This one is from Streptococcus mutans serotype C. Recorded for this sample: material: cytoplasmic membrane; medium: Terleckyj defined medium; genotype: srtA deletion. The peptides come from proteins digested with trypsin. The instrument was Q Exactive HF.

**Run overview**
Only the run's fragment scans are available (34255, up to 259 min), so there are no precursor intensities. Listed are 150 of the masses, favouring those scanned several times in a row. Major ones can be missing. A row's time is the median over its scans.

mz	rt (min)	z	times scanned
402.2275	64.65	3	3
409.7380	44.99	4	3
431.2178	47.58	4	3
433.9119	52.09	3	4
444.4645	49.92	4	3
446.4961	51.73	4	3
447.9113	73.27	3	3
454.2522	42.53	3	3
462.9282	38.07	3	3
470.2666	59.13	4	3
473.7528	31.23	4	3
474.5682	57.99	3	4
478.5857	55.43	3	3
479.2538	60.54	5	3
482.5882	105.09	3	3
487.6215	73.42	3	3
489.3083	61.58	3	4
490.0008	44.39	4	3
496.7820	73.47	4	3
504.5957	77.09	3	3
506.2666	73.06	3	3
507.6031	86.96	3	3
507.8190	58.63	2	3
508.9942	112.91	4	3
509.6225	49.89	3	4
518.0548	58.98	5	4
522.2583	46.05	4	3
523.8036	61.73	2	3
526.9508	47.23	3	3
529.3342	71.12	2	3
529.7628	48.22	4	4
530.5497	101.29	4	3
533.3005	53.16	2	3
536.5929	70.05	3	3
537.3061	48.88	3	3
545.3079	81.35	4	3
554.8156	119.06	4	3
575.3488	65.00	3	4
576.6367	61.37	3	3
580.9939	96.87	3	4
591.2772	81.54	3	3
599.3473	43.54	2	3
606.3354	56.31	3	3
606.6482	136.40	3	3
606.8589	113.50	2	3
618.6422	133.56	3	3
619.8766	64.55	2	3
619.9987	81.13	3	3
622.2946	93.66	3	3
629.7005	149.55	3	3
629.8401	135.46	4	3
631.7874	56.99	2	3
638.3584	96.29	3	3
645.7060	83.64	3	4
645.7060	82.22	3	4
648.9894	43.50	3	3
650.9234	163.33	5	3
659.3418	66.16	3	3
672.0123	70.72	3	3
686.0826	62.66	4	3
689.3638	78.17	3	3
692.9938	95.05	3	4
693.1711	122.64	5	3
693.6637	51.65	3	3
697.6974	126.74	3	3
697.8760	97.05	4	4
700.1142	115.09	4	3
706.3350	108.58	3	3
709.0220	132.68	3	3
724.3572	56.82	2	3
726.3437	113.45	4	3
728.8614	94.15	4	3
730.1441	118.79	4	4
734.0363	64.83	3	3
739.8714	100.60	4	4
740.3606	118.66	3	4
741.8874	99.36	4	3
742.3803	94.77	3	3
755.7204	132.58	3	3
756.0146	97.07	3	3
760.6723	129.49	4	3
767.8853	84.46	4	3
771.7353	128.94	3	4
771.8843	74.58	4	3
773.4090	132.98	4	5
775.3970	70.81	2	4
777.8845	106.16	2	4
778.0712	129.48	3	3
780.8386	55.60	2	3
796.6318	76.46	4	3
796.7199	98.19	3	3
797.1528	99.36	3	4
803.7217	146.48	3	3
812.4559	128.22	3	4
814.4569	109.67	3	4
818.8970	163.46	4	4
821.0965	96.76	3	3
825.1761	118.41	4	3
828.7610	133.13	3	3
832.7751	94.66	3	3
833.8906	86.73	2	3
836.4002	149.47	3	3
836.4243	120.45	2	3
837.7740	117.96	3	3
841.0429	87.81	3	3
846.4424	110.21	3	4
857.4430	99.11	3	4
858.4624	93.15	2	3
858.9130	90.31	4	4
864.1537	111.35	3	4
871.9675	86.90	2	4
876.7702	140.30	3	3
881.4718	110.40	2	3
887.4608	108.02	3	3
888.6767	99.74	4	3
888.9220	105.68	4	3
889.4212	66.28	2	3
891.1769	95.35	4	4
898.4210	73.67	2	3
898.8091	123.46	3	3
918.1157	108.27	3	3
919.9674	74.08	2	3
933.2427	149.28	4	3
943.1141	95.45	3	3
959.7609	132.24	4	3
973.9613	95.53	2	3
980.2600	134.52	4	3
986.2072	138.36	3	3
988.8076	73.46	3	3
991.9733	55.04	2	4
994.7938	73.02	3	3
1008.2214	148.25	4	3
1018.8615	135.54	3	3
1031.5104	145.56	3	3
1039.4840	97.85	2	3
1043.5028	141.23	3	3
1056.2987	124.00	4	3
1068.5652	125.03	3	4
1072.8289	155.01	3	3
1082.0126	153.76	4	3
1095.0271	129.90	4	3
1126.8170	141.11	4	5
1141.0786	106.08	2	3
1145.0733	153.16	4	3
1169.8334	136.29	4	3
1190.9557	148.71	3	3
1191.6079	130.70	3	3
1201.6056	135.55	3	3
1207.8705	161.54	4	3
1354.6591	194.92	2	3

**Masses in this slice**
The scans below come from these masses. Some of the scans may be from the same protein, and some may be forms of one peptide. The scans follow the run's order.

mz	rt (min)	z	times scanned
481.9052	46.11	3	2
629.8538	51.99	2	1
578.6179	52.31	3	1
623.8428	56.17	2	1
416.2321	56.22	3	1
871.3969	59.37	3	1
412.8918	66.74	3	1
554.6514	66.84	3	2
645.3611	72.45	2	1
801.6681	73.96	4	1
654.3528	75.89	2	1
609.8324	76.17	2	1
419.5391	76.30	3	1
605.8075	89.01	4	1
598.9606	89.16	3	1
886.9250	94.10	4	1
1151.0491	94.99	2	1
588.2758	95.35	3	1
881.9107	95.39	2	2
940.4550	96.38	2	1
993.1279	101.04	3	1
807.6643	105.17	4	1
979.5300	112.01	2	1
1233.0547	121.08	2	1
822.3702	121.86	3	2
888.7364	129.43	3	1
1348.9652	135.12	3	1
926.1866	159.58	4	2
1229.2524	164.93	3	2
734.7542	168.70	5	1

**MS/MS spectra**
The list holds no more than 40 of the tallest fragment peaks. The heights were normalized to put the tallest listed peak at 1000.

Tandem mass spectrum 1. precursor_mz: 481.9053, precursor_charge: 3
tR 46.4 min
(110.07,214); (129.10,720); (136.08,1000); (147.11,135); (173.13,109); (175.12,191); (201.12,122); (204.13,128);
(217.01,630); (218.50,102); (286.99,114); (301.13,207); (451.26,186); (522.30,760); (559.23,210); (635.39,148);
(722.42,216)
Peak identities: imm(H) = 110.07 | imm(Y) = 136.08 | internal SI-CO = 173.13 | y1 = 175.12 | internal SI = 201.12 | b2 = 301.13 | y3 = 451.26 | y4 = 522.30 | b5 = 559.23 | y5 = 635.39 | y6 = 722.42
Best match: HYGSNYSIAYLR
Assignment confidence: near certain
Lower-ranked matches: none in contention

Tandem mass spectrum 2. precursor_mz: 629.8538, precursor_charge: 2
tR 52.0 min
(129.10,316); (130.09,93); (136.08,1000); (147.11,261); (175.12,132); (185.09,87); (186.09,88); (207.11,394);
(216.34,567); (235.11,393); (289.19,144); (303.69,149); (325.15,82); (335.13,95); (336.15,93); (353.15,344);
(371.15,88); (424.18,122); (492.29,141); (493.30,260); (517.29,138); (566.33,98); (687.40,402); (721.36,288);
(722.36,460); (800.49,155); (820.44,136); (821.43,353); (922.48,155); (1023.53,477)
Peak identities: y1-H2O = 129.10 | y1-NH3 = 130.09 | y1 = 147.11 | b2 = 186.09 | y3 = 289.19 | b4-NH3 = 371.15 | y5 = 517.29 | y7 = 687.40 | y8 = 800.49
Best match: QGTTALGIVEAAK
Assignment confidence: near certain
Lower-ranked matches: none in contention

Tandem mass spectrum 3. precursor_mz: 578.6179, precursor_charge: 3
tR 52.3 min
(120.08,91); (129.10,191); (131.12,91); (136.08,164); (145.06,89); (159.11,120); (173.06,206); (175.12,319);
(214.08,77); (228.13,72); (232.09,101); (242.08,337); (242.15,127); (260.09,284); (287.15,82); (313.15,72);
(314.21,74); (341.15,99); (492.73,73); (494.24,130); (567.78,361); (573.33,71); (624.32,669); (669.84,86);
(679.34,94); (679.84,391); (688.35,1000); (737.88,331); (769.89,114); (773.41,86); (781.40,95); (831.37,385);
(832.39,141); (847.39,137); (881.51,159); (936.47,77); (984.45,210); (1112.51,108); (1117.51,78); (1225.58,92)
Peak identities: imm(F) = 120.08 | a2 = 145.06 | b2 = 173.06 | y1 = 175.12 | internal VQ = 228.13 | a3 = 232.09 | b3-H2O = 242.08 | internal QL = 242.15 | b3 = 260.09 | b4-H2O = 341.15 | y8++ = 494.24 | y9++ = 567.78 | y10++ = 624.32 | y11-H2O++ = 679.34 | y11-NH3++ = 679.84 | y11++ = 688.35 | y12++ = 737.88 | y13++ = 781.40 | y7 = 831.37
Best match: DGSVQLFRPNMNAER
Assignment confidence: near certain
Lower-ranked matches: none in contention

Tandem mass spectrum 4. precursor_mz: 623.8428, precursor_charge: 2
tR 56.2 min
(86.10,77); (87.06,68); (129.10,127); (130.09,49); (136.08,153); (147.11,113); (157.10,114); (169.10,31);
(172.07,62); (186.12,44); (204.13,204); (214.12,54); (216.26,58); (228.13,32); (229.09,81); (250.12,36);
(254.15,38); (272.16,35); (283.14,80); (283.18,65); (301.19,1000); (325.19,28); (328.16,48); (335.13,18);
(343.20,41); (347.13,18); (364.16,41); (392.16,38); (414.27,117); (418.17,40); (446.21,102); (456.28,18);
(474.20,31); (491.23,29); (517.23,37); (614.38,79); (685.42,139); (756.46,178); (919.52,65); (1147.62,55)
Peak identities: imm(L/I) = 86.10 | imm(N) = 87.06 | a2 = 129.10 | y1-NH3 = 130.09 | imm(Y) = 136.08 | y1 = 147.11 | b2 = 157.10 | internal GN = 172.07 | a3 = 186.12 | y2 = 204.13 | b3 = 214.12 | internal GGN = 229.09 | internal ASL-H2O = 254.15 | internal ASL = 272.16 | y3-H2O = 283.18 | y3 = 301.19 | b4 = 328.16 | internal GNY = 335.13 | internal AASL = 343.20 | internal GGNY = 392.16 | y4 = 414.27 | b5-NH3 = 474.20 | b5 = 491.23 | y6 = 614.38 | y7 = 685.42 | y8 = 756.46 | y9 = 919.52
Best match: VGGNYAASLLPGK
Assignment confidence: near certain
Lower-ranked matches: none in contention

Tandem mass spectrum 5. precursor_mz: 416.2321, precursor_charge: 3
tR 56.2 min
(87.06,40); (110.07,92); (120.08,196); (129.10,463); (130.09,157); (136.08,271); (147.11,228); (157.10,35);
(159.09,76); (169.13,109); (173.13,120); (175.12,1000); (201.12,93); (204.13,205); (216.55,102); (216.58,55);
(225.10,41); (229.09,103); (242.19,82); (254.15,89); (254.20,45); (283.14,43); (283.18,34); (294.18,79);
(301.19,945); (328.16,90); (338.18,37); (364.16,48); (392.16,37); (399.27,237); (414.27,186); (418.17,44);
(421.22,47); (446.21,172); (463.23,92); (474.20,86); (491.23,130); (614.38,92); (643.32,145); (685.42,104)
Same neutral mass as scan 4, in a different charge state and at about the same time. Shared peaks include that scan's b4, b5, y1, y2, y3, y4, y6 and y7.
Peak identities: imm(N) = 87.06 | a2 = 129.10 | y1-NH3 = 130.09 | imm(Y) = 136.08 | y1 = 147.11 | b2 = 157.10 | internal SL-CO = 173.13 | internal SL = 201.12 | y2 = 204.13 | internal GGN = 229.09 | y3-H2O = 283.18 | y3 = 301.19 | b4 = 328.16 | internal GGNY = 392.16 | y4 = 414.27 | a5 = 463.23 | b5-NH3 = 474.20 | b5 = 491.23 | y6 = 614.38 | y7 = 685.42
Best match: VGGNYAASLLPGK
Assignment confidence: near certain
Lower-ranked matches: none in contention

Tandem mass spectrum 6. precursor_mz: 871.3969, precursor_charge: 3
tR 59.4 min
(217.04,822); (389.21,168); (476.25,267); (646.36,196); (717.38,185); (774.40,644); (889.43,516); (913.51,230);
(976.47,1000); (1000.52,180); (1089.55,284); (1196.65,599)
Peak identities: y4 = 389.21 | y5 = 476.25 | y7 = 646.36 | y8 = 717.38 | y9 = 774.40 | y10 = 889.43 | y11 = 976.47 | y12 = 1089.55
Best match: SDIEQM(ox)PQGYQTELSDGAGISGGQK
Assignment confidence: very likely
Lower-ranked matches: none in contention

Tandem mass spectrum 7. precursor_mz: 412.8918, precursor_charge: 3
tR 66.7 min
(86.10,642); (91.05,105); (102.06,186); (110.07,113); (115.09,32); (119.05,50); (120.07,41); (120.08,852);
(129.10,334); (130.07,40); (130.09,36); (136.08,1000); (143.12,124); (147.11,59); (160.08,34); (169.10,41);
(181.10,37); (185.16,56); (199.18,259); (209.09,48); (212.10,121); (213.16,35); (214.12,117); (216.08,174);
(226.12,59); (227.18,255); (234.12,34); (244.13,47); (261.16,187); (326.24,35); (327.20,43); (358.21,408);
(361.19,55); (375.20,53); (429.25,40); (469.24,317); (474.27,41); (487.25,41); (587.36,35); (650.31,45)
Peak identities: imm(L/I) = 86.10 | imm(E) = 102.06 | imm(F) = 120.08 | y1-H2O = 129.10 | y1-NH3 = 130.09 | imm(Y) = 136.08 | y1 = 147.11 | internal IV-CO = 185.16 | a2 = 199.18 | internal PN = 212.10 | internal IV = 213.16 | internal VN = 214.12 | b2 = 227.18 | y4++ = 244.13 | y2 = 261.16 | b3 = 326.24 | internal IVN = 327.20 | y3 = 358.21 | internal VNF = 361.19 | y4-H2O = 469.24 | internal IVNF = 474.27 | y4 = 487.25 | b5 = 587.36 | y5 = 650.31
Best match: LIVNFYEPNK
Assignment confidence: near certain
Lower-ranked matches: none in contention

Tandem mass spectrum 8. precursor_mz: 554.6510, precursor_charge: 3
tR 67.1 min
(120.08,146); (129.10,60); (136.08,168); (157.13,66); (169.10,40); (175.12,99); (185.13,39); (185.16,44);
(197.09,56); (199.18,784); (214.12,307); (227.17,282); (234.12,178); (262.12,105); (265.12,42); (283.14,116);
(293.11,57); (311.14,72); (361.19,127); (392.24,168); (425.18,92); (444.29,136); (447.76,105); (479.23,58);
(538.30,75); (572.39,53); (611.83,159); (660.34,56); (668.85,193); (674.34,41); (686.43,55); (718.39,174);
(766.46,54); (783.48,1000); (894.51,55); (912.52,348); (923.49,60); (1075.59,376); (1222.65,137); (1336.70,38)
Relative to scan 7, the neutral mass is about 425.28 Da heavier. Recurring here: scan 7's b2. Moved by the same mass: scan 7's y1 to 572.39 (y5 here), y2 to 686.43 (y6 here), y3 to 783.48 (y7 here), y4 to 912.52 (y8 here), y5 to 1075.59 (y9 here).
Peak identities: imm(F) = 120.08 | imm(Y) = 136.08 | y1 = 175.12 | a2 = 199.18 | internal VN = 214.12 | b2 = 227.17 | internal NF-CO = 234.12 | internal NF = 262.12 | internal YE-CO = 265.12 | internal FY-CO = 283.14 | internal YE = 293.11 | internal FY = 311.14 | internal VNF = 361.19 | y7++ = 392.24 | internal NFY = 425.18 | y4 = 444.29 | y8-H2O++ = 447.76 | y9++ = 538.30 | y5 = 572.39 | y10++ = 611.83 | y11-NH3++ = 660.34 | y11++ = 668.85 | y6 = 686.43 | y12++ = 718.39 | y7-NH3 = 766.46 | y7 = 783.48 | y8-H2O = 894.51 | y8 = 912.52 | y9 = 1075.59 | y10 = 1222.65 | y11 = 1336.70
Best match: LIVNFYEPNKGIVR
Assignment confidence: near certain
Lower-ranked matches: none in contention

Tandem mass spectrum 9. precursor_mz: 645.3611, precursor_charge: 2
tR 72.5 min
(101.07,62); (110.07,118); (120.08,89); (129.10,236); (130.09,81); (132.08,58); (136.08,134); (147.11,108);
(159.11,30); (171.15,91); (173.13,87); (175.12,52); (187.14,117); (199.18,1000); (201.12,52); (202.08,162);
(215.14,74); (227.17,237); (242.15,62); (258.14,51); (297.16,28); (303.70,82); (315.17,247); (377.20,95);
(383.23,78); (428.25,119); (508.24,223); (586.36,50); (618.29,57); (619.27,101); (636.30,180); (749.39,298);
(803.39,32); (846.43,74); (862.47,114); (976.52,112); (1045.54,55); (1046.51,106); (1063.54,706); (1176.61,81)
Peak identities: imm(Q) = 101.07 | y1-H2O = 129.10 | y1-NH3 = 130.09 | y1 = 147.11 | internal IS-CO = 173.13 | a2 = 199.18 | internal IS = 201.12 | internal SN = 202.08 | b2 = 227.17 | internal LQ = 242.15 | y2-H2O = 258.14 | internal ISN-H2O = 297.16 | internal ISN = 315.17 | y3 = 377.20 | b4 = 428.25 | y4 = 508.24 | y5-H2O = 618.29 | y5-NH3 = 619.27 | y5 = 636.30 | y6 = 749.39 | y7 = 862.47 | y9-H2O = 1045.54 | y9-NH3 = 1046.51 | y9 = 1063.54
Best match: IISNLLQMTEK
Assignment confidence: near certain
Lower-ranked matches: none in contention

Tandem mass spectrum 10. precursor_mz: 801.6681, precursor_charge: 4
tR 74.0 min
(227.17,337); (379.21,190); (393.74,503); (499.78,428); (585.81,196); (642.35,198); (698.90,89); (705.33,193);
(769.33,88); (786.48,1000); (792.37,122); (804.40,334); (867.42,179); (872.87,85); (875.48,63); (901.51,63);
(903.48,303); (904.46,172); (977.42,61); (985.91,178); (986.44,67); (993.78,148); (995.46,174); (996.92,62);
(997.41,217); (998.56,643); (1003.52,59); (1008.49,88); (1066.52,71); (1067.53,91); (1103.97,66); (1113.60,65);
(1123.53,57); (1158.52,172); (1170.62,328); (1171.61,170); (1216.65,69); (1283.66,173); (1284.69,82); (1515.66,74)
Peak identities: internal LI = 227.17 | b3 = 379.21 | y7++ = 393.74 | y9++ = 499.78 | y11++ = 585.81 | y12++ = 642.35 | y13++ = 698.90 | b5 = 705.33 | y7 = 786.48 | b6 = 804.40 | a7 = 875.48 | y8 = 901.51 | b7 = 903.48 | b15++ = 904.46 | y9 = 998.56 | b8 = 1066.52 | b8 iso1 = 1067.53 | y10 = 1113.60 | y11 = 1170.62
Best match: LQHYYVVYGSQNNQLIIGDPDPSVKVTR
Assignment confidence: very likely
Lower-ranked matches: none in contention

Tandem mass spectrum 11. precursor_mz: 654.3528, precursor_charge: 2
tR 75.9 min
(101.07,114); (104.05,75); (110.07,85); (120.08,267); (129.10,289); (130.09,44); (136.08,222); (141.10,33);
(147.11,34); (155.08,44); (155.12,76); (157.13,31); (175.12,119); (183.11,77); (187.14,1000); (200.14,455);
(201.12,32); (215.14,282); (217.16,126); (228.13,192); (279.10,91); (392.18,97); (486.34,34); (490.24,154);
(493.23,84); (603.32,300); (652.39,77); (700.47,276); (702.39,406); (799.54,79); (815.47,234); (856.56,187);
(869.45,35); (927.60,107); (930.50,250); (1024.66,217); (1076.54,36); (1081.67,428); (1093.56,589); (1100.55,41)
Peak identities: imm(Y) = 136.08 | y1 = 175.12 | a2 = 187.14 | b2 = 215.14 | internal YD = 279.10 | internal IYD = 392.18 | y4 = 490.24 | b4 = 493.23 | y5 = 603.32 | y6 = 702.39 | y7 = 815.47 | y8 = 930.50 | y9-NH3 = 1076.54 | y9 = 1093.56
Best match: TIYDIVLNSNR
Assignment confidence: near certain
Lower-ranked matches: none in contention
Apparently also in the isolation window: NIGPAGVTIVIVR/2 at m/z 654.90, with b2 = 228.13 | y4 = 486.34 | y6 = 700.47 | y7 = 799.54 | y8 = 856.56 | y9 = 927.60 | y11 = 1081.67

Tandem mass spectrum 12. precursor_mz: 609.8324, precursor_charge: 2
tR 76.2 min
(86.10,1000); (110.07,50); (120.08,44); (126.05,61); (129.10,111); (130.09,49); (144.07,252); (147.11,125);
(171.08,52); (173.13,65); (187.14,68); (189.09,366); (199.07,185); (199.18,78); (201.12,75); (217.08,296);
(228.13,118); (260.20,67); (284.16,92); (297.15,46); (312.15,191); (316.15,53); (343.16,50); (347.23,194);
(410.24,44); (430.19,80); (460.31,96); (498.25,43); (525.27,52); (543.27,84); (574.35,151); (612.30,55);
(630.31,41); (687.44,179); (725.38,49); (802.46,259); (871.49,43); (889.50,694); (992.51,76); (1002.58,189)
Peak identities: imm(L/I) = 86.10 | y1-H2O = 129.10 | y1-NH3 = 130.09 | y1 = 147.11 | internal LS-CO = 173.13 | a2 = 189.09 | b2-H2O = 199.07 | internal LS = 201.12 | b2 = 217.08 | internal IN = 228.13 | y2 = 260.20 | b3-H2O = 312.15 | internal LSD = 316.15 | internal DIN = 343.16 | y3 = 347.23 | internal SDIN = 430.19 | y4 = 460.31 | y5 = 574.35 | y6 = 687.44 | y7 = 802.46 | y8-H2O = 871.49 | y8 = 889.50 | y9 = 1002.58
Best match: DTLSDINLSIK
Assignment confidence: near certain
Lower-ranked matches: none in contention

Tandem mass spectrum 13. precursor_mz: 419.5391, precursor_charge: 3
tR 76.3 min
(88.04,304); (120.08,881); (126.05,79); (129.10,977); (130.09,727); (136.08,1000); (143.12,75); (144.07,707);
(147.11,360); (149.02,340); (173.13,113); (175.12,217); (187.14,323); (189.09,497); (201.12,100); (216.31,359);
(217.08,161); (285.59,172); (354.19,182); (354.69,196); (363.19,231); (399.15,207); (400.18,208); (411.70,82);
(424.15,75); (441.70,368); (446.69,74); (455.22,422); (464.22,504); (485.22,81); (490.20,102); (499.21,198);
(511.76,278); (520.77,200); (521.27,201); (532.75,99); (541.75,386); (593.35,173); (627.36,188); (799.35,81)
Peak identities: a1 = 88.04 | y1-H2O = 129.10 | y1-NH3 = 130.09 | y1 = 147.11 | a2 = 189.09 | b2 = 217.08 | y7-H2O++ = 411.70 | y8-H2O++ = 455.22 | y8++ = 464.22 | y9-H2O++ = 511.76 | y9++ = 520.77 | y9++ iso1 = 521.27
Best match: DTLSDINLSIK with a calcium ion in place of two protons (+37.947 Da); the site is not settled
Assignment confidence: toss-up
Lower-ranked matches: none in contention

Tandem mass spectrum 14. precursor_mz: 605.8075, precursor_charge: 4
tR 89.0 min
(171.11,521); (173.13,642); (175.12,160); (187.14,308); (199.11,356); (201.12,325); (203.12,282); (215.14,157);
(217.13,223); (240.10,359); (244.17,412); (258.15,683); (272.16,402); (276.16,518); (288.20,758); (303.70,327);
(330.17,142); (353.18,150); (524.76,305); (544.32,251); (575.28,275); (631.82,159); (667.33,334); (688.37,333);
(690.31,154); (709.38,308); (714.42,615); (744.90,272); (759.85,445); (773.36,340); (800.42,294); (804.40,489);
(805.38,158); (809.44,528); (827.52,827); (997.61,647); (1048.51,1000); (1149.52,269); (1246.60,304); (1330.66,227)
Peak identities: b2-H2O = 240.10 | y2-H2O = 258.15 | y2 = 276.16 | b3-H2O = 353.18 | y8++ = 524.76 | y9++ = 575.28 | y5 = 667.33 | b6-H2O = 709.38 | internal PFHLYD = 773.36 | y6 = 804.40 | y8 = 1048.51 | y10 = 1246.60
Best match: EQLDKITAQFPTPFHLYDEK
Assignment confidence: very likely
Lower-ranked matches: none in contention

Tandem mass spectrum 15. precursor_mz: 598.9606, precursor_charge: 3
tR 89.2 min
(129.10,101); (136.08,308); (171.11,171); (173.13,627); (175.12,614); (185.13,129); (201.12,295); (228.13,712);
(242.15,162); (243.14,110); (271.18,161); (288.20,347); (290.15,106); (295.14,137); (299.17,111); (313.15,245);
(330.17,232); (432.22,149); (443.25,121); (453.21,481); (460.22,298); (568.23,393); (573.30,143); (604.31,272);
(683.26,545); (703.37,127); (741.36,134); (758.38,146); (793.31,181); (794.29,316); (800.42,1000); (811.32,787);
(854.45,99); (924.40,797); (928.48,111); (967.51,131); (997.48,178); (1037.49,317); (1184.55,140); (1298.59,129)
Peak identities: imm(Y) = 136.08 | internal GL = 171.11 | y1 = 175.12 | internal LA = 185.13 | b3 = 228.13 | internal IQ = 242.15 | a4 = 271.18 | y2 = 290.15 | internal PTN-H2O = 295.14 | b4 = 299.17 | internal PTN = 313.15 | y3 = 453.21 | internal PTNF = 460.22 | y4 = 568.23 | internal PTNFL = 573.30 | y5 = 683.26 | b8-NH3 = 741.36 | b8 = 758.38 | y6-H2O = 793.31 | y6-NH3 = 794.29 | y6 = 811.32 | b9-NH3 = 854.45 | y7 = 924.40 | y8 = 1037.49 | y9 = 1184.55 | y10 = 1298.59
Best match: GGLAPTNFLIQDDYDR
Assignment confidence: near certain
Lower-ranked matches: none in contention
Apparently also in the isolation window: SLEIIALQQPVSNDLR/3 at m/z 599.34, with b2 = 201.12 | y2 = 288.20 | b3 = 330.17 | b4 = 443.25 | y5 = 604.31 | y6 = 703.37 | y7 = 800.42 | y8 = 928.48

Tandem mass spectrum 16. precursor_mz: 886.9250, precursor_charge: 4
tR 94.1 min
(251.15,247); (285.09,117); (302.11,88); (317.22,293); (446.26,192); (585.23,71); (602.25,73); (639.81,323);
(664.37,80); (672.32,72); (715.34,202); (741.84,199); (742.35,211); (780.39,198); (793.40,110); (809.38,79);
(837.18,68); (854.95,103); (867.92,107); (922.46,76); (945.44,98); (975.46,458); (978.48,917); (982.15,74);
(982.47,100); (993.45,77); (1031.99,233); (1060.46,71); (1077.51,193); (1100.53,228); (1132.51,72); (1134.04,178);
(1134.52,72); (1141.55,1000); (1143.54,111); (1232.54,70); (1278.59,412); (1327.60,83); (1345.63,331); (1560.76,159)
Peak identities: internal LH = 251.15 | b2 = 302.11 | y3 = 317.22 | y4 = 446.26 | b5-NH3 = 585.23 | b5 = 602.25 | y11++ = 639.81 | y6 = 664.37 | b6 = 715.34 | b13++ = 741.84 | b13++ iso1 = 742.35 | y14++ = 780.39 | y7 = 793.40 | b8 = 945.44 | y18++ = 975.46 | y9 = 978.48 | b18++ = 993.45 | y19++ = 1031.99 | b9 = 1060.46 | b20++ = 1077.51 | y20++ = 1100.53 | b21++ = 1134.04 | y10 = 1141.55 | b11 = 1232.54 | y11 = 1278.59 | b12-H2O = 1327.60 | b12 = 1345.63
Best match: WDDGKLTEDATLHISESSPALHYGQEAFEGLK
Assignment confidence: near certain
Lower-ranked matches: none in contention

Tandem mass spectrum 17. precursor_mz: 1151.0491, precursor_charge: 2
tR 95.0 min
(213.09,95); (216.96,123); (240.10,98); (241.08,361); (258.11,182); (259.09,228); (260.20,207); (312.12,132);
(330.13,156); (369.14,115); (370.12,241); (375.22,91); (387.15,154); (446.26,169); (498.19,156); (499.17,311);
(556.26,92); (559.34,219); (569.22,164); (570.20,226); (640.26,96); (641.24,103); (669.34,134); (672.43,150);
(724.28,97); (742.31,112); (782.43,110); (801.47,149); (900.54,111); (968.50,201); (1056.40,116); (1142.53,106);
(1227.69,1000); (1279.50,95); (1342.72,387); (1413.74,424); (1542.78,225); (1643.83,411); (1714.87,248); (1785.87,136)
Peak identities: internal DP = 213.09 | b2-H2O = 240.10 | b2-NH3 = 241.08 | b2 = 258.11 | internal EE = 259.09 | y2 = 260.20 | internal EEA-H2O = 312.12 | internal EEA = 330.13 | b3-H2O = 369.14 | b3-NH3 = 370.12 | y3 = 375.22 | b3 = 387.15 | y4 = 446.26 | b4-H2O = 498.19 | b4-NH3 = 499.17 | internal PTEVE = 556.26 | y5 = 559.34 | b5-H2O = 569.22 | b5-NH3 = 570.20 | b6-H2O = 640.26 | b6-NH3 = 641.24 | internal PTEVEL = 669.34 | y6 = 672.43 | y7 = 801.47 | y8 = 900.54 | b10-H2O = 1056.40 | precursor-NH3++ = 1142.53 | y11 = 1227.69 | y12 = 1342.72 | y13 = 1413.74 | y14 = 1542.78 | y15 = 1643.83 | y16 = 1714.87
Best match: QEEEAATEADPTEVELLADIK
Assignment confidence: near certain
Lower-ranked matches: none in contention

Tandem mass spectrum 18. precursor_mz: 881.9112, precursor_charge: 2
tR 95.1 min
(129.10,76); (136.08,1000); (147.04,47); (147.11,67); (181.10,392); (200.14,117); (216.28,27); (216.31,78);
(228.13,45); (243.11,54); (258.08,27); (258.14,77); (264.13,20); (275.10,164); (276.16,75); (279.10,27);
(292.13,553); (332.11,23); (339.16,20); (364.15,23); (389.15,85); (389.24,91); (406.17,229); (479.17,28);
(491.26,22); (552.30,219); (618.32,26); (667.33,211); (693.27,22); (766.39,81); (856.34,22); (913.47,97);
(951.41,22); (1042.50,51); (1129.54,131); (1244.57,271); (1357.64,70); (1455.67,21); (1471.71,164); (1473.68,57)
Peak identities: y1-H2O = 129.10 | imm(Y) = 136.08 | y1 = 147.11 | internal NI-CO = 200.14 | internal NI = 228.13 | internal QN = 243.11 | y2-H2O = 258.14 | a2 = 264.13 | b2-NH3 = 275.10 | y2 = 276.16 | internal DY = 279.10 | b2 = 292.13 | internal DSE = 332.11 | internal SEF = 364.15 | b3-NH3 = 389.15 | y3 = 389.24 | b3 = 406.17 | internal DSEF = 479.17 | y4 = 552.30 | y5 = 667.33 | y6 = 766.39 | y7 = 913.47 | y8 = 1042.50 | y9 = 1129.54 | y10 = 1244.57 | y11 = 1357.64 | y12 = 1471.71
Best match: YQNIDSEFVDYLEK
Assignment confidence: near certain
Lower-ranked matches: none in contention

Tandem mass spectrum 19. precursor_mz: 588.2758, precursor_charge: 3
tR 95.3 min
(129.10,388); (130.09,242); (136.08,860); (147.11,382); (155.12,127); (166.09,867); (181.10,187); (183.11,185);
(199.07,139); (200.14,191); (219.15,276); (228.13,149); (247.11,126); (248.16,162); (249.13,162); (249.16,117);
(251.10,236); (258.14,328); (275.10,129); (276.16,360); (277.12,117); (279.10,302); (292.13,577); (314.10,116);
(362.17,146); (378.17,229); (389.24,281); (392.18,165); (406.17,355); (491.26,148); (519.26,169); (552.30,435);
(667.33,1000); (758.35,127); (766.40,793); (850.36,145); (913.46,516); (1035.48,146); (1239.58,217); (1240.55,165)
Same neutral mass as scan 18, at another charge and at about the same time. Shared peaks include that scan's b3, y1, y2, y3, y4, y5, y6 and y7.
Peak identities: y1-H2O = 129.10 | y1-NH3 = 130.09 | imm(Y) = 136.08 | y1 = 147.11 | internal NI-CO = 200.14 | internal NI = 228.13 | internal EF-CO = 249.13 | internal DY-CO = 251.10 | y2-H2O = 258.14 | b2-NH3 = 275.10 | y2 = 276.16 | internal EF = 277.12 | internal DY = 279.10 | b2 = 292.13 | internal FVD = 362.17 | internal VDY = 378.17 | y3 = 389.24 | internal DYL = 392.18 | b3 = 406.17 | a4 = 491.26 | b4 = 519.26 | y4 = 552.30 | y5 = 667.33 | y6 = 766.40 | b7 = 850.36 | y7 = 913.46
Best match: YQNIDSEFVDYLEK
Assignment confidence: near certain
Lower-ranked matches: none in contention

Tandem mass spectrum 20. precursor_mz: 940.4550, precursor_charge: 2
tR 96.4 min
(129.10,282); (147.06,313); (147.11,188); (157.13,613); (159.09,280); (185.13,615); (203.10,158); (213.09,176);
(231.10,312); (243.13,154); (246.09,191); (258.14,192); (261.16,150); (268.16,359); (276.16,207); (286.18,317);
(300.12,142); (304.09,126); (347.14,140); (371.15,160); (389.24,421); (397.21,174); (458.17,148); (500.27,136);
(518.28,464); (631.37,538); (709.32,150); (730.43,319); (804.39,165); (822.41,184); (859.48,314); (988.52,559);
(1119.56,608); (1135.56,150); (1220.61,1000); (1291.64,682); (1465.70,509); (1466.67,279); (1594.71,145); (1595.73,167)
Peak identities: y1-H2O = 129.10 | y1 = 147.11 | a2 = 157.13 | b2 = 185.13 | internal TE-CO = 203.10 | internal TE-H2O = 213.09 | internal TE = 231.10 | internal LE = 243.13 | internal C(pam)A = 246.09 | y2-H2O = 258.14 | b3-H2O = 268.16 | y2 = 276.16 | b3 = 286.18 | internal EC(pam) = 304.09 | internal C(pam)AT = 347.14 | y3 = 389.24 | b4-H2O = 397.21 | y4-H2O = 500.27 | y4 = 518.28 | y5 = 631.37 | y6 = 730.43 | y7 = 859.48 | y8 = 988.52 | y9 = 1119.56 | y10 = 1220.61 | y11 = 1291.64 | y12 = 1465.70
Best match: ALTEC(pam)ATMEEVLELEK
Assignment confidence: very likely
Lower-ranked matches: none in contention

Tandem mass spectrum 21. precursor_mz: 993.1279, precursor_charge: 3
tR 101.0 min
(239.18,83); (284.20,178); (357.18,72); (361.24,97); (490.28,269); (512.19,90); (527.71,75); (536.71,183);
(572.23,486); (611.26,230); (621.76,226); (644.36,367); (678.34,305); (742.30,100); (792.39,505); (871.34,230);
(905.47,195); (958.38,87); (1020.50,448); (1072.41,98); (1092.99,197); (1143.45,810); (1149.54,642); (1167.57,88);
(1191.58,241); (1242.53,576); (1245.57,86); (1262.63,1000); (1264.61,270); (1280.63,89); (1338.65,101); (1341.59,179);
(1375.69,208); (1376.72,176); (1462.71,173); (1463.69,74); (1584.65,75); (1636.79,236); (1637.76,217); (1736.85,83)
Peak identities: y3 = 361.24 | y4 = 490.28 | b4 = 512.19 | b9-H2O++ = 527.71 | b9++ = 536.71 | b10++ = 572.23 | b5 = 611.26 | b11++ = 621.76 | y6 = 678.34 | b6 = 742.30 | y7 = 792.39 | b7 = 871.34 | y8 = 905.47 | b8 = 958.38 | y9 = 1020.50 | b9 = 1072.41 | b10 = 1143.45 | y10 = 1149.54 | b11 = 1242.53 | y11 = 1262.63 | b12 = 1341.59 | y12 = 1375.69 | b15-H2O = 1584.65 | y15 = 1636.79
Best match: MNHEVMESNAVVSSSIIEDINGMETIK
Assignment confidence: very likely
Lower-ranked matches: none in contention

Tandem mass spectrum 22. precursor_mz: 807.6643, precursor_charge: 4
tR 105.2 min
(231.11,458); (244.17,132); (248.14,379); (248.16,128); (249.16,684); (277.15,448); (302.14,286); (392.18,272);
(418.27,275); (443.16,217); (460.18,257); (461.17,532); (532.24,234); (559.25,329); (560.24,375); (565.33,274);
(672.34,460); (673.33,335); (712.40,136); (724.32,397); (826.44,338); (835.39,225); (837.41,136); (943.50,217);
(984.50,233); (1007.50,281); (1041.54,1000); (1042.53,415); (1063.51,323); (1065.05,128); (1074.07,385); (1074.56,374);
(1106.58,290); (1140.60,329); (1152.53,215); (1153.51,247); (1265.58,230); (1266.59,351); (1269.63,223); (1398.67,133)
Peak identities: a2 = 248.14 | y2 = 248.16 | internal IY-CO = 249.16 | internal IY = 277.15 | y4 = 418.27 | b4-H2O = 460.18 | b4-NH3 = 461.17 | b5-H2O = 559.25 | b5-NH3 = 560.24 | y5 = 565.33 | b6-H2O = 672.34 | b6-NH3 = 673.33 | y6 = 712.40 | y7 = 826.44 | b7-H2O = 835.39 | y9 = 984.50 | y10 = 1041.54 | b9-H2O = 1063.51 | y20-H2O++ = 1065.05 | y20++ = 1074.07 | y11 = 1140.60 | y12 = 1269.63 | y13 = 1398.67
Best match: QFSDVIYLDPATHTKIEEVGSANFFGITK
Assignment confidence: very likely
Lower-ranked matches: none in contention

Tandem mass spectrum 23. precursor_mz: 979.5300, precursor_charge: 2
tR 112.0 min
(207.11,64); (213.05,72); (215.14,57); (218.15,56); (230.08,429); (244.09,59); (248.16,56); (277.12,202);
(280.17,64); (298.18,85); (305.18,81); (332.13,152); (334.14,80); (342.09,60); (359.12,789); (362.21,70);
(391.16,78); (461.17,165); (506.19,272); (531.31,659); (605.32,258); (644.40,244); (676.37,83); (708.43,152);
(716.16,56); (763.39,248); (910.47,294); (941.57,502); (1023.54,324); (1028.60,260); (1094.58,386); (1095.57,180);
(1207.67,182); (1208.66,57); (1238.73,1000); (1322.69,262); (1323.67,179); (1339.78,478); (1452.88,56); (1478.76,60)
Peak identities: b2-NH3 = 213.05 | internal IT = 215.14 | b2 = 230.08 | internal NE = 244.09 | y2 = 248.16 | internal EF = 277.12 | internal PLS-H2O = 280.17 | internal PLS = 298.18 | b3-NH3 = 342.09 | b3 = 359.12 | internal FIT = 362.21 | internal NEF = 391.16 | b4 = 506.19 | y5 = 531.31 | y6 = 644.40 | y9 = 941.57 | y10 = 1028.60 | y12 = 1238.73 | y13 = 1339.78
Best match: DNEFITPLSPSILPSVTK
Assignment confidence: near certain
Lower-ranked matches: none in contention
Apparently also in the isolation window: DSFEGVDIALFSAGGSVSAK/2 at m/z 978.98, with y2 = 218.15 | y3 = 305.18 | y7 = 605.32 | y9 = 763.39 | y10 = 910.47 | y11 = 1023.54 | y12 = 1094.58 | y13 = 1207.67 | y14 = 1322.69

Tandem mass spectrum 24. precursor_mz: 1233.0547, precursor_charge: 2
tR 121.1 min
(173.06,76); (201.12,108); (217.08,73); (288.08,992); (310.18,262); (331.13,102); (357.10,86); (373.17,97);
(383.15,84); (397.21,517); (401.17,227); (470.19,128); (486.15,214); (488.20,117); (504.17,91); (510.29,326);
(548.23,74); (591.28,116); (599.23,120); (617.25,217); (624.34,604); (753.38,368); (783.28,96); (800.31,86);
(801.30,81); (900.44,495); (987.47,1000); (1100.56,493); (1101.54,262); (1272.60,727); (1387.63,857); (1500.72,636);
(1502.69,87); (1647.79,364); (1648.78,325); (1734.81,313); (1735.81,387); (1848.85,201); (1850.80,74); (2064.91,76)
Peak identities: b2 = 173.06 | internal LS = 201.12 | internal SE = 217.08 | b3 = 288.08 | y2 = 310.18 | a4 = 373.17 | b4-H2O = 383.15 | y3 = 397.21 | b4 = 401.17 | b5-H2O = 470.19 | b5 = 488.20 | y4 = 510.29 | b6-H2O = 599.23 | b6 = 617.25 | y5 = 624.34 | y6 = 753.38 | b8-H2O = 800.31 | b8-NH3 = 801.30 | y7 = 900.44 | y8 = 987.47 | y9 = 1100.56 | y11 = 1272.60 | y12 = 1387.63 | y13 = 1500.72 | y14 = 1647.79 | y15 = 1734.81 | y15 iso1 = 1735.81 | y16 = 1848.85 | y18 = 2064.91
Best match: DGDLSENSFLDGDISFENLSYK
Assignment confidence: near certain
Lower-ranked matches: none in contention

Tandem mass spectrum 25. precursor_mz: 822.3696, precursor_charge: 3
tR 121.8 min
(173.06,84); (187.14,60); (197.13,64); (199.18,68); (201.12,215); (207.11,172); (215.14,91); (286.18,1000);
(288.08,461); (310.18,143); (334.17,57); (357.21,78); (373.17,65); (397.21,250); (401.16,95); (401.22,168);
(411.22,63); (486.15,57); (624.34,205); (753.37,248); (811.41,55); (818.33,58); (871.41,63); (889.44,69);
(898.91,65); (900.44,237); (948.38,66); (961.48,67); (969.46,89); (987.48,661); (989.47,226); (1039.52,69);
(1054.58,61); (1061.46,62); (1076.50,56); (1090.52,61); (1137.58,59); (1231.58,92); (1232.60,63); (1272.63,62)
Same neutral mass as scan 24, at another charge. Shared peaks include that scan's b3, b4, y2, y3, y5, y6, y7 and y8.
Peak identities: b2 = 173.06 | internal LS = 201.12 | b3 = 288.08 | y2 = 310.18 | a4 = 373.17 | y3 = 397.21 | b4 = 401.16 | y5 = 624.34 | y6 = 753.37 | b8 = 818.33 | y7 = 900.44 | b9-NH3 = 948.38 | y8-H2O = 969.46 | y8 = 987.48 | y17++ = 989.47 | b10-NH3 = 1061.46 | y11 = 1272.63
Best match: DGDLSENSFLDGDISFENLSYK
Assignment confidence: near certain
Lower-ranked matches: none in contention

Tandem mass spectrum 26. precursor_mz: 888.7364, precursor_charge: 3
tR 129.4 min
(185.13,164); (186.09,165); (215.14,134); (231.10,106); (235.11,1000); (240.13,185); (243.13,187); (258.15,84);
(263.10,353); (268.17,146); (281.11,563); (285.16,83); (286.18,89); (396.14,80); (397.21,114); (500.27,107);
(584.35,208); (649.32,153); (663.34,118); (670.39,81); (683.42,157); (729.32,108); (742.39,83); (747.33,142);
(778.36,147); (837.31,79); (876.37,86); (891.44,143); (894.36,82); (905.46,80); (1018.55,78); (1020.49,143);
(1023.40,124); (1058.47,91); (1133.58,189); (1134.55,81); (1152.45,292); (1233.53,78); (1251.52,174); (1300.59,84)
Peak identities: b2 = 185.13 | internal LT = 215.14 | internal TE = 231.10 | internal EK-H2O = 240.13 | internal LE = 243.13 | internal EK = 258.15 | y2-H2O = 263.10 | b3-H2O = 268.17 | y2 = 281.11 | b3 = 286.18 | y3 = 396.14 | b4-H2O = 397.21 | internal ELEK = 500.27 | b7-H2O = 729.32 | b7 = 747.33 | b8-H2O = 876.37 | b8 = 894.36 | y8 = 1058.47 | b10 = 1152.45 | b11 = 1251.52 | y10 = 1300.59
Best match: ALTEC(cam)ATM(ox)EEVLELEKEYIDFD
Assignment confidence: near certain
Lower-ranked matches: none in contention

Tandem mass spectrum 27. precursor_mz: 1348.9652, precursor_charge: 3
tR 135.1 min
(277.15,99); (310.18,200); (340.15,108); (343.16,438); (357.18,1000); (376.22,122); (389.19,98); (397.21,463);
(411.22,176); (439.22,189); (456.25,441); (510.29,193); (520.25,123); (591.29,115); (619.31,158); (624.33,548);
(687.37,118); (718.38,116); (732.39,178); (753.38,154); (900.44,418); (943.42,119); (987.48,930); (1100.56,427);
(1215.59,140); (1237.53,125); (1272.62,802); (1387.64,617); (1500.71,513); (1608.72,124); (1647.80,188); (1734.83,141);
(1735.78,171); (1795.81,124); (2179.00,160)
Relative to scan 24, this peptide measures about 1579.78 Da heavier. Recurring here: scan 24's y7, y8, y9, y11, y12, y13, y14 and y15.
Peak identities: internal YL = 277.15 | y2 = 310.18 | b3-NH3 = 340.15 | internal NEV = 343.16 | b3 = 357.18 | internal VYL = 376.22 | y3 = 397.21 | b4-NH3 = 439.22 | b4 = 456.25 | y4 = 510.29 | b5 = 619.31 | y5 = 624.33 | b6 = 732.39 | y6 = 753.38 | y7 = 900.44 | y8 = 987.48 | y9 = 1100.56 | y10 = 1215.59 | y11 = 1272.62 | y12 = 1387.64 | y13 = 1500.71 | y14 = 1647.80 | y15 = 1734.83 | b15-NH3 = 1735.78 | b19-H2O = 2179.00
Best match: LNEVYLVESEFEKDGDLSENSFLDGDISFENLSYK
Assignment confidence: near certain
Lower-ranked matches: none in contention

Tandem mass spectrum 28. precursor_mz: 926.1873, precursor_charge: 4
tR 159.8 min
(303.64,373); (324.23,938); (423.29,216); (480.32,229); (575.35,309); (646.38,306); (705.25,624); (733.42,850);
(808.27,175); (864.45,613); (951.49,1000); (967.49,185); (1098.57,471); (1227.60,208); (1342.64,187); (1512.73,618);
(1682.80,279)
Peak identities: internal PLL = 324.23 | internal VPLL = 423.29 | internal PLLVG = 480.32 | y5 = 575.35 | y6 = 646.38 | y7 = 733.42 | b7 = 808.27 | y8 = 864.45 | y9 = 951.49 | y10 = 1098.57 | y11 = 1227.60 | y12 = 1342.64 | y14 = 1512.73
Best match: WAGM(ox)C(cam)GEM(ox)AGDQTAVPLLVGIGLDEFSMSATSVLR
Assignment confidence: very likely
Lower-ranked matches: none in contention

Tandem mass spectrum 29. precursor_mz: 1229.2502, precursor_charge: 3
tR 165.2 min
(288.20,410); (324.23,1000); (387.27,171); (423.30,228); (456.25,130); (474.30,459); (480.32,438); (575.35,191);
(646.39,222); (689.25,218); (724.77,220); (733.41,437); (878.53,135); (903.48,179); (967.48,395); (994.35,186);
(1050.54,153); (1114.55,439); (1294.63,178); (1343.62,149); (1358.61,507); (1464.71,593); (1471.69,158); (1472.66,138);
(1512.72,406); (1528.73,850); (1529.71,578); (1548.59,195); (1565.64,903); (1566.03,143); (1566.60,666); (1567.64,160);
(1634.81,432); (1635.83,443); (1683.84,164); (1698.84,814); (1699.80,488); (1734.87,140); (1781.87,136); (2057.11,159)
Compared with scan 28, the neutral mass is about 15.99 Da lighter. The peaks in common include that scan's y5, y6 and y7.
Peak identities: y2 = 288.20 | internal PLL = 324.23 | y3 = 387.27 | internal VPLL = 423.30 | y4 = 474.30 | internal PLLVG = 480.32 | y5 = 575.35 | y6 = 646.39 | y7 = 733.41 | y9 = 967.48 | b9 = 994.35 | y10-CH4SO = 1050.54 | y10 = 1114.55 | y12-CH4SO = 1294.63 | y12 = 1358.61 | y13 = 1471.69 | y14 = 1528.73 | b15-NH3 = 1548.59 | b15 = 1565.64 | y16 = 1698.84 | y20-CH4SO = 2057.11
Best match: WAGMC(cam)GEMAGDQTAVPLLVGIGLDEFSM(ox)SATSVLR
Assignment confidence: very likely
Lower-ranked matches: none in contention

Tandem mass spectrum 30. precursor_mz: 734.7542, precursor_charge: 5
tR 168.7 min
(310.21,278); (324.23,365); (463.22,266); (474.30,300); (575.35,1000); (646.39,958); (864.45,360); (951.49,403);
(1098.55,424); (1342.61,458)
Relative to scan 29, the neutral mass is about 15.99 Da lighter. Recurring here: that scan's y4, y5 and y6. Shifted by that mass: that scan's y9 to 951.49, y10 to 1098.55, y12 to 1342.61.
Peak identities: internal VPL = 310.21 | internal PLL = 324.23 | y4 = 474.30 | y5 = 575.35 | y6 = 646.39 | y8 = 864.45 | y9 = 951.49 | y10 = 1098.55 | y12 = 1342.61
Best match: WAGMC(cam)GEMAGDQTAVPLLVGIGLDEFSMSATSVLR
Assignment confidence: toss-up
Lower-ranked matches: none in contention

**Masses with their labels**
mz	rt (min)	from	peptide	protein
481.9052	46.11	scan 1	HYGSNYSIAYLR	Peptide cleavage/export ABC transporter (A0AAX1K0V4)
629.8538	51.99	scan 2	QGTTALGIVEAAK	Peptide cleavage/export ABC transporter (A0AAX1K0V4)
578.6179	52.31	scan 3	DGSVQLFRPNMNAER	Branched-chain-amino-acid aminotransferase (A0AAX1K3V3)
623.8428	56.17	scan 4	VGGNYAASLLPGK	Branched-chain-amino-acid aminotransferase (A0AAX1K3V3)
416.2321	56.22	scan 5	VGGNYAASLLPGK	Branched-chain-amino-acid aminotransferase (A0AAX1K3V3)
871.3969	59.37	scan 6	SDIEQM(ox)PQGYQTELSDGAGISGGQK	Peptide cleavage/export ABC transporter (A0AAX1K0V4)
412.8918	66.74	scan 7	LIVNFYEPNK	Peptide cleavage/export ABC transporter (A0AAX1K0V4)
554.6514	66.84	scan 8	LIVNFYEPNKGIVR	Peptide cleavage/export ABC transporter (A0AAX1K0V4)
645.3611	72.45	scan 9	IISNLLQMTEK	Peptide cleavage/export ABC transporter (A0AAX1K0V4)
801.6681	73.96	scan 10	LQHYYVVYGSQNNQLIIGDPDPSVKVTR	Peptide cleavage/export ABC transporter (A0AAX1K0V4)
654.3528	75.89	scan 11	TIYDIVLNSNR	pepP
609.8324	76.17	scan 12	DTLSDINLSIK	Peptide cleavage/export ABC transporter (A0AAX1K0V4)
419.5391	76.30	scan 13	DTLSDINLSIK and a calcium ion in place of two protons (+37.947 Da), position not fixed by the fragments (only a guess)	Peptide cleavage/export ABC transporter (A0AAX1K0V4), if the peptide is right
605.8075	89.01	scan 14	EQLDKITAQFPTPFHLYDEK	Diaminopimelate decarboxylase (A0AAX1K2E6)
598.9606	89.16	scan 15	GGLAPTNFLIQDDYDR	Branched-chain-amino-acid aminotransferase (A0AAX1K3V3)
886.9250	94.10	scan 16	WDDGKLTEDATLHISESSPALHYGQEAFEGLK	Branched-chain-amino-acid aminotransferase (A0AAX1K3V3)
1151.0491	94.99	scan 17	QEEEAATEADPTEVELLADIK	mscL
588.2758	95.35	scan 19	YQNIDSEFVDYLEK	Peptide cleavage/export ABC transporter (A0AAX1K0V4)
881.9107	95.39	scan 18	YQNIDSEFVDYLEK	Peptide cleavage/export ABC transporter (A0AAX1K0V4)
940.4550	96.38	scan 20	ALTEC(pam)ATMEEVLELEK	ptsI
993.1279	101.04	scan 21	MNHEVMESNAVVSSSIIEDINGMETIK	Peptide cleavage/export ABC transporter (A0AAX1K0V4)
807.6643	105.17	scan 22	QFSDVIYLDPATHTKIEEVGSANFFGITK	Branched-chain-amino-acid aminotransferase (A0AAX1K3V3)
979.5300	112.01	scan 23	DNEFITPLSPSILPSVTK	Branched-chain-amino-acid aminotransferase (A0AAX1K3V3)
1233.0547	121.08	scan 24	DGDLSENSFLDGDISFENLSYK	Peptide cleavage/export ABC transporter (A0AAX1K0V4)
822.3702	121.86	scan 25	DGDLSENSFLDGDISFENLSYK	Peptide cleavage/export ABC transporter (A0AAX1K0V4)
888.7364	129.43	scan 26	ALTEC(cam)ATM(ox)EEVLELEKEYIDFD	ptsI
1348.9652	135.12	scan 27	LNEVYLVESEFEKDGDLSENSFLDGDISFENLSYK	Peptide cleavage/export ABC transporter (A0AAX1K0V4)
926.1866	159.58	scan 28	WAGM(ox)C(cam)GEM(ox)AGDQTAVPLLVGIGLDEFSMSATSVLR	ptsI
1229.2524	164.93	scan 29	WAGMC(cam)GEMAGDQTAVPLLVGIGLDEFSM(ox)SATSVLR	ptsI
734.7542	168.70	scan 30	WAGMC(cam)GEMAGDQTAVPLLVGIGLDEFSMSATSVLR (uncertain)	ptsI, if the peptide is right

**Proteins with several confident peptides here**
- Scans 1, 2, 6, 7, 8, 9, 10, 12, 18, 19, 21, 24, 25 and 27: 12 peptides of Peptide cleavage/export ABC transporter (IGS65_006450, A0AAX1K0V4). These scans cover residues 72-83, 91-103, 138-165, 376-402, 411-424, 502-536, 542-552, 573-586, 646-670 and 703-713 of its 760 residues. Scan 13 may belong here too.
- Scans 3, 4, 5, 15, 16, 22 and 23: 6 peptides of Branched-chain-amino-acid aminotransferase (IGS65_002285, A0AAX1K3V3). These scans cover residues 30-61, 67-81, 159-174, 185-197 and 203-249 of its 341 residues.
- Scans 20, 26, 28 and 29: 3 peptides of Phosphoenolpyruvate-protein phosphotransferase (ptsI, P45595). These scans cover residues 502-536 and 556-577 of its 577 residues. Scan 30 may belong here too.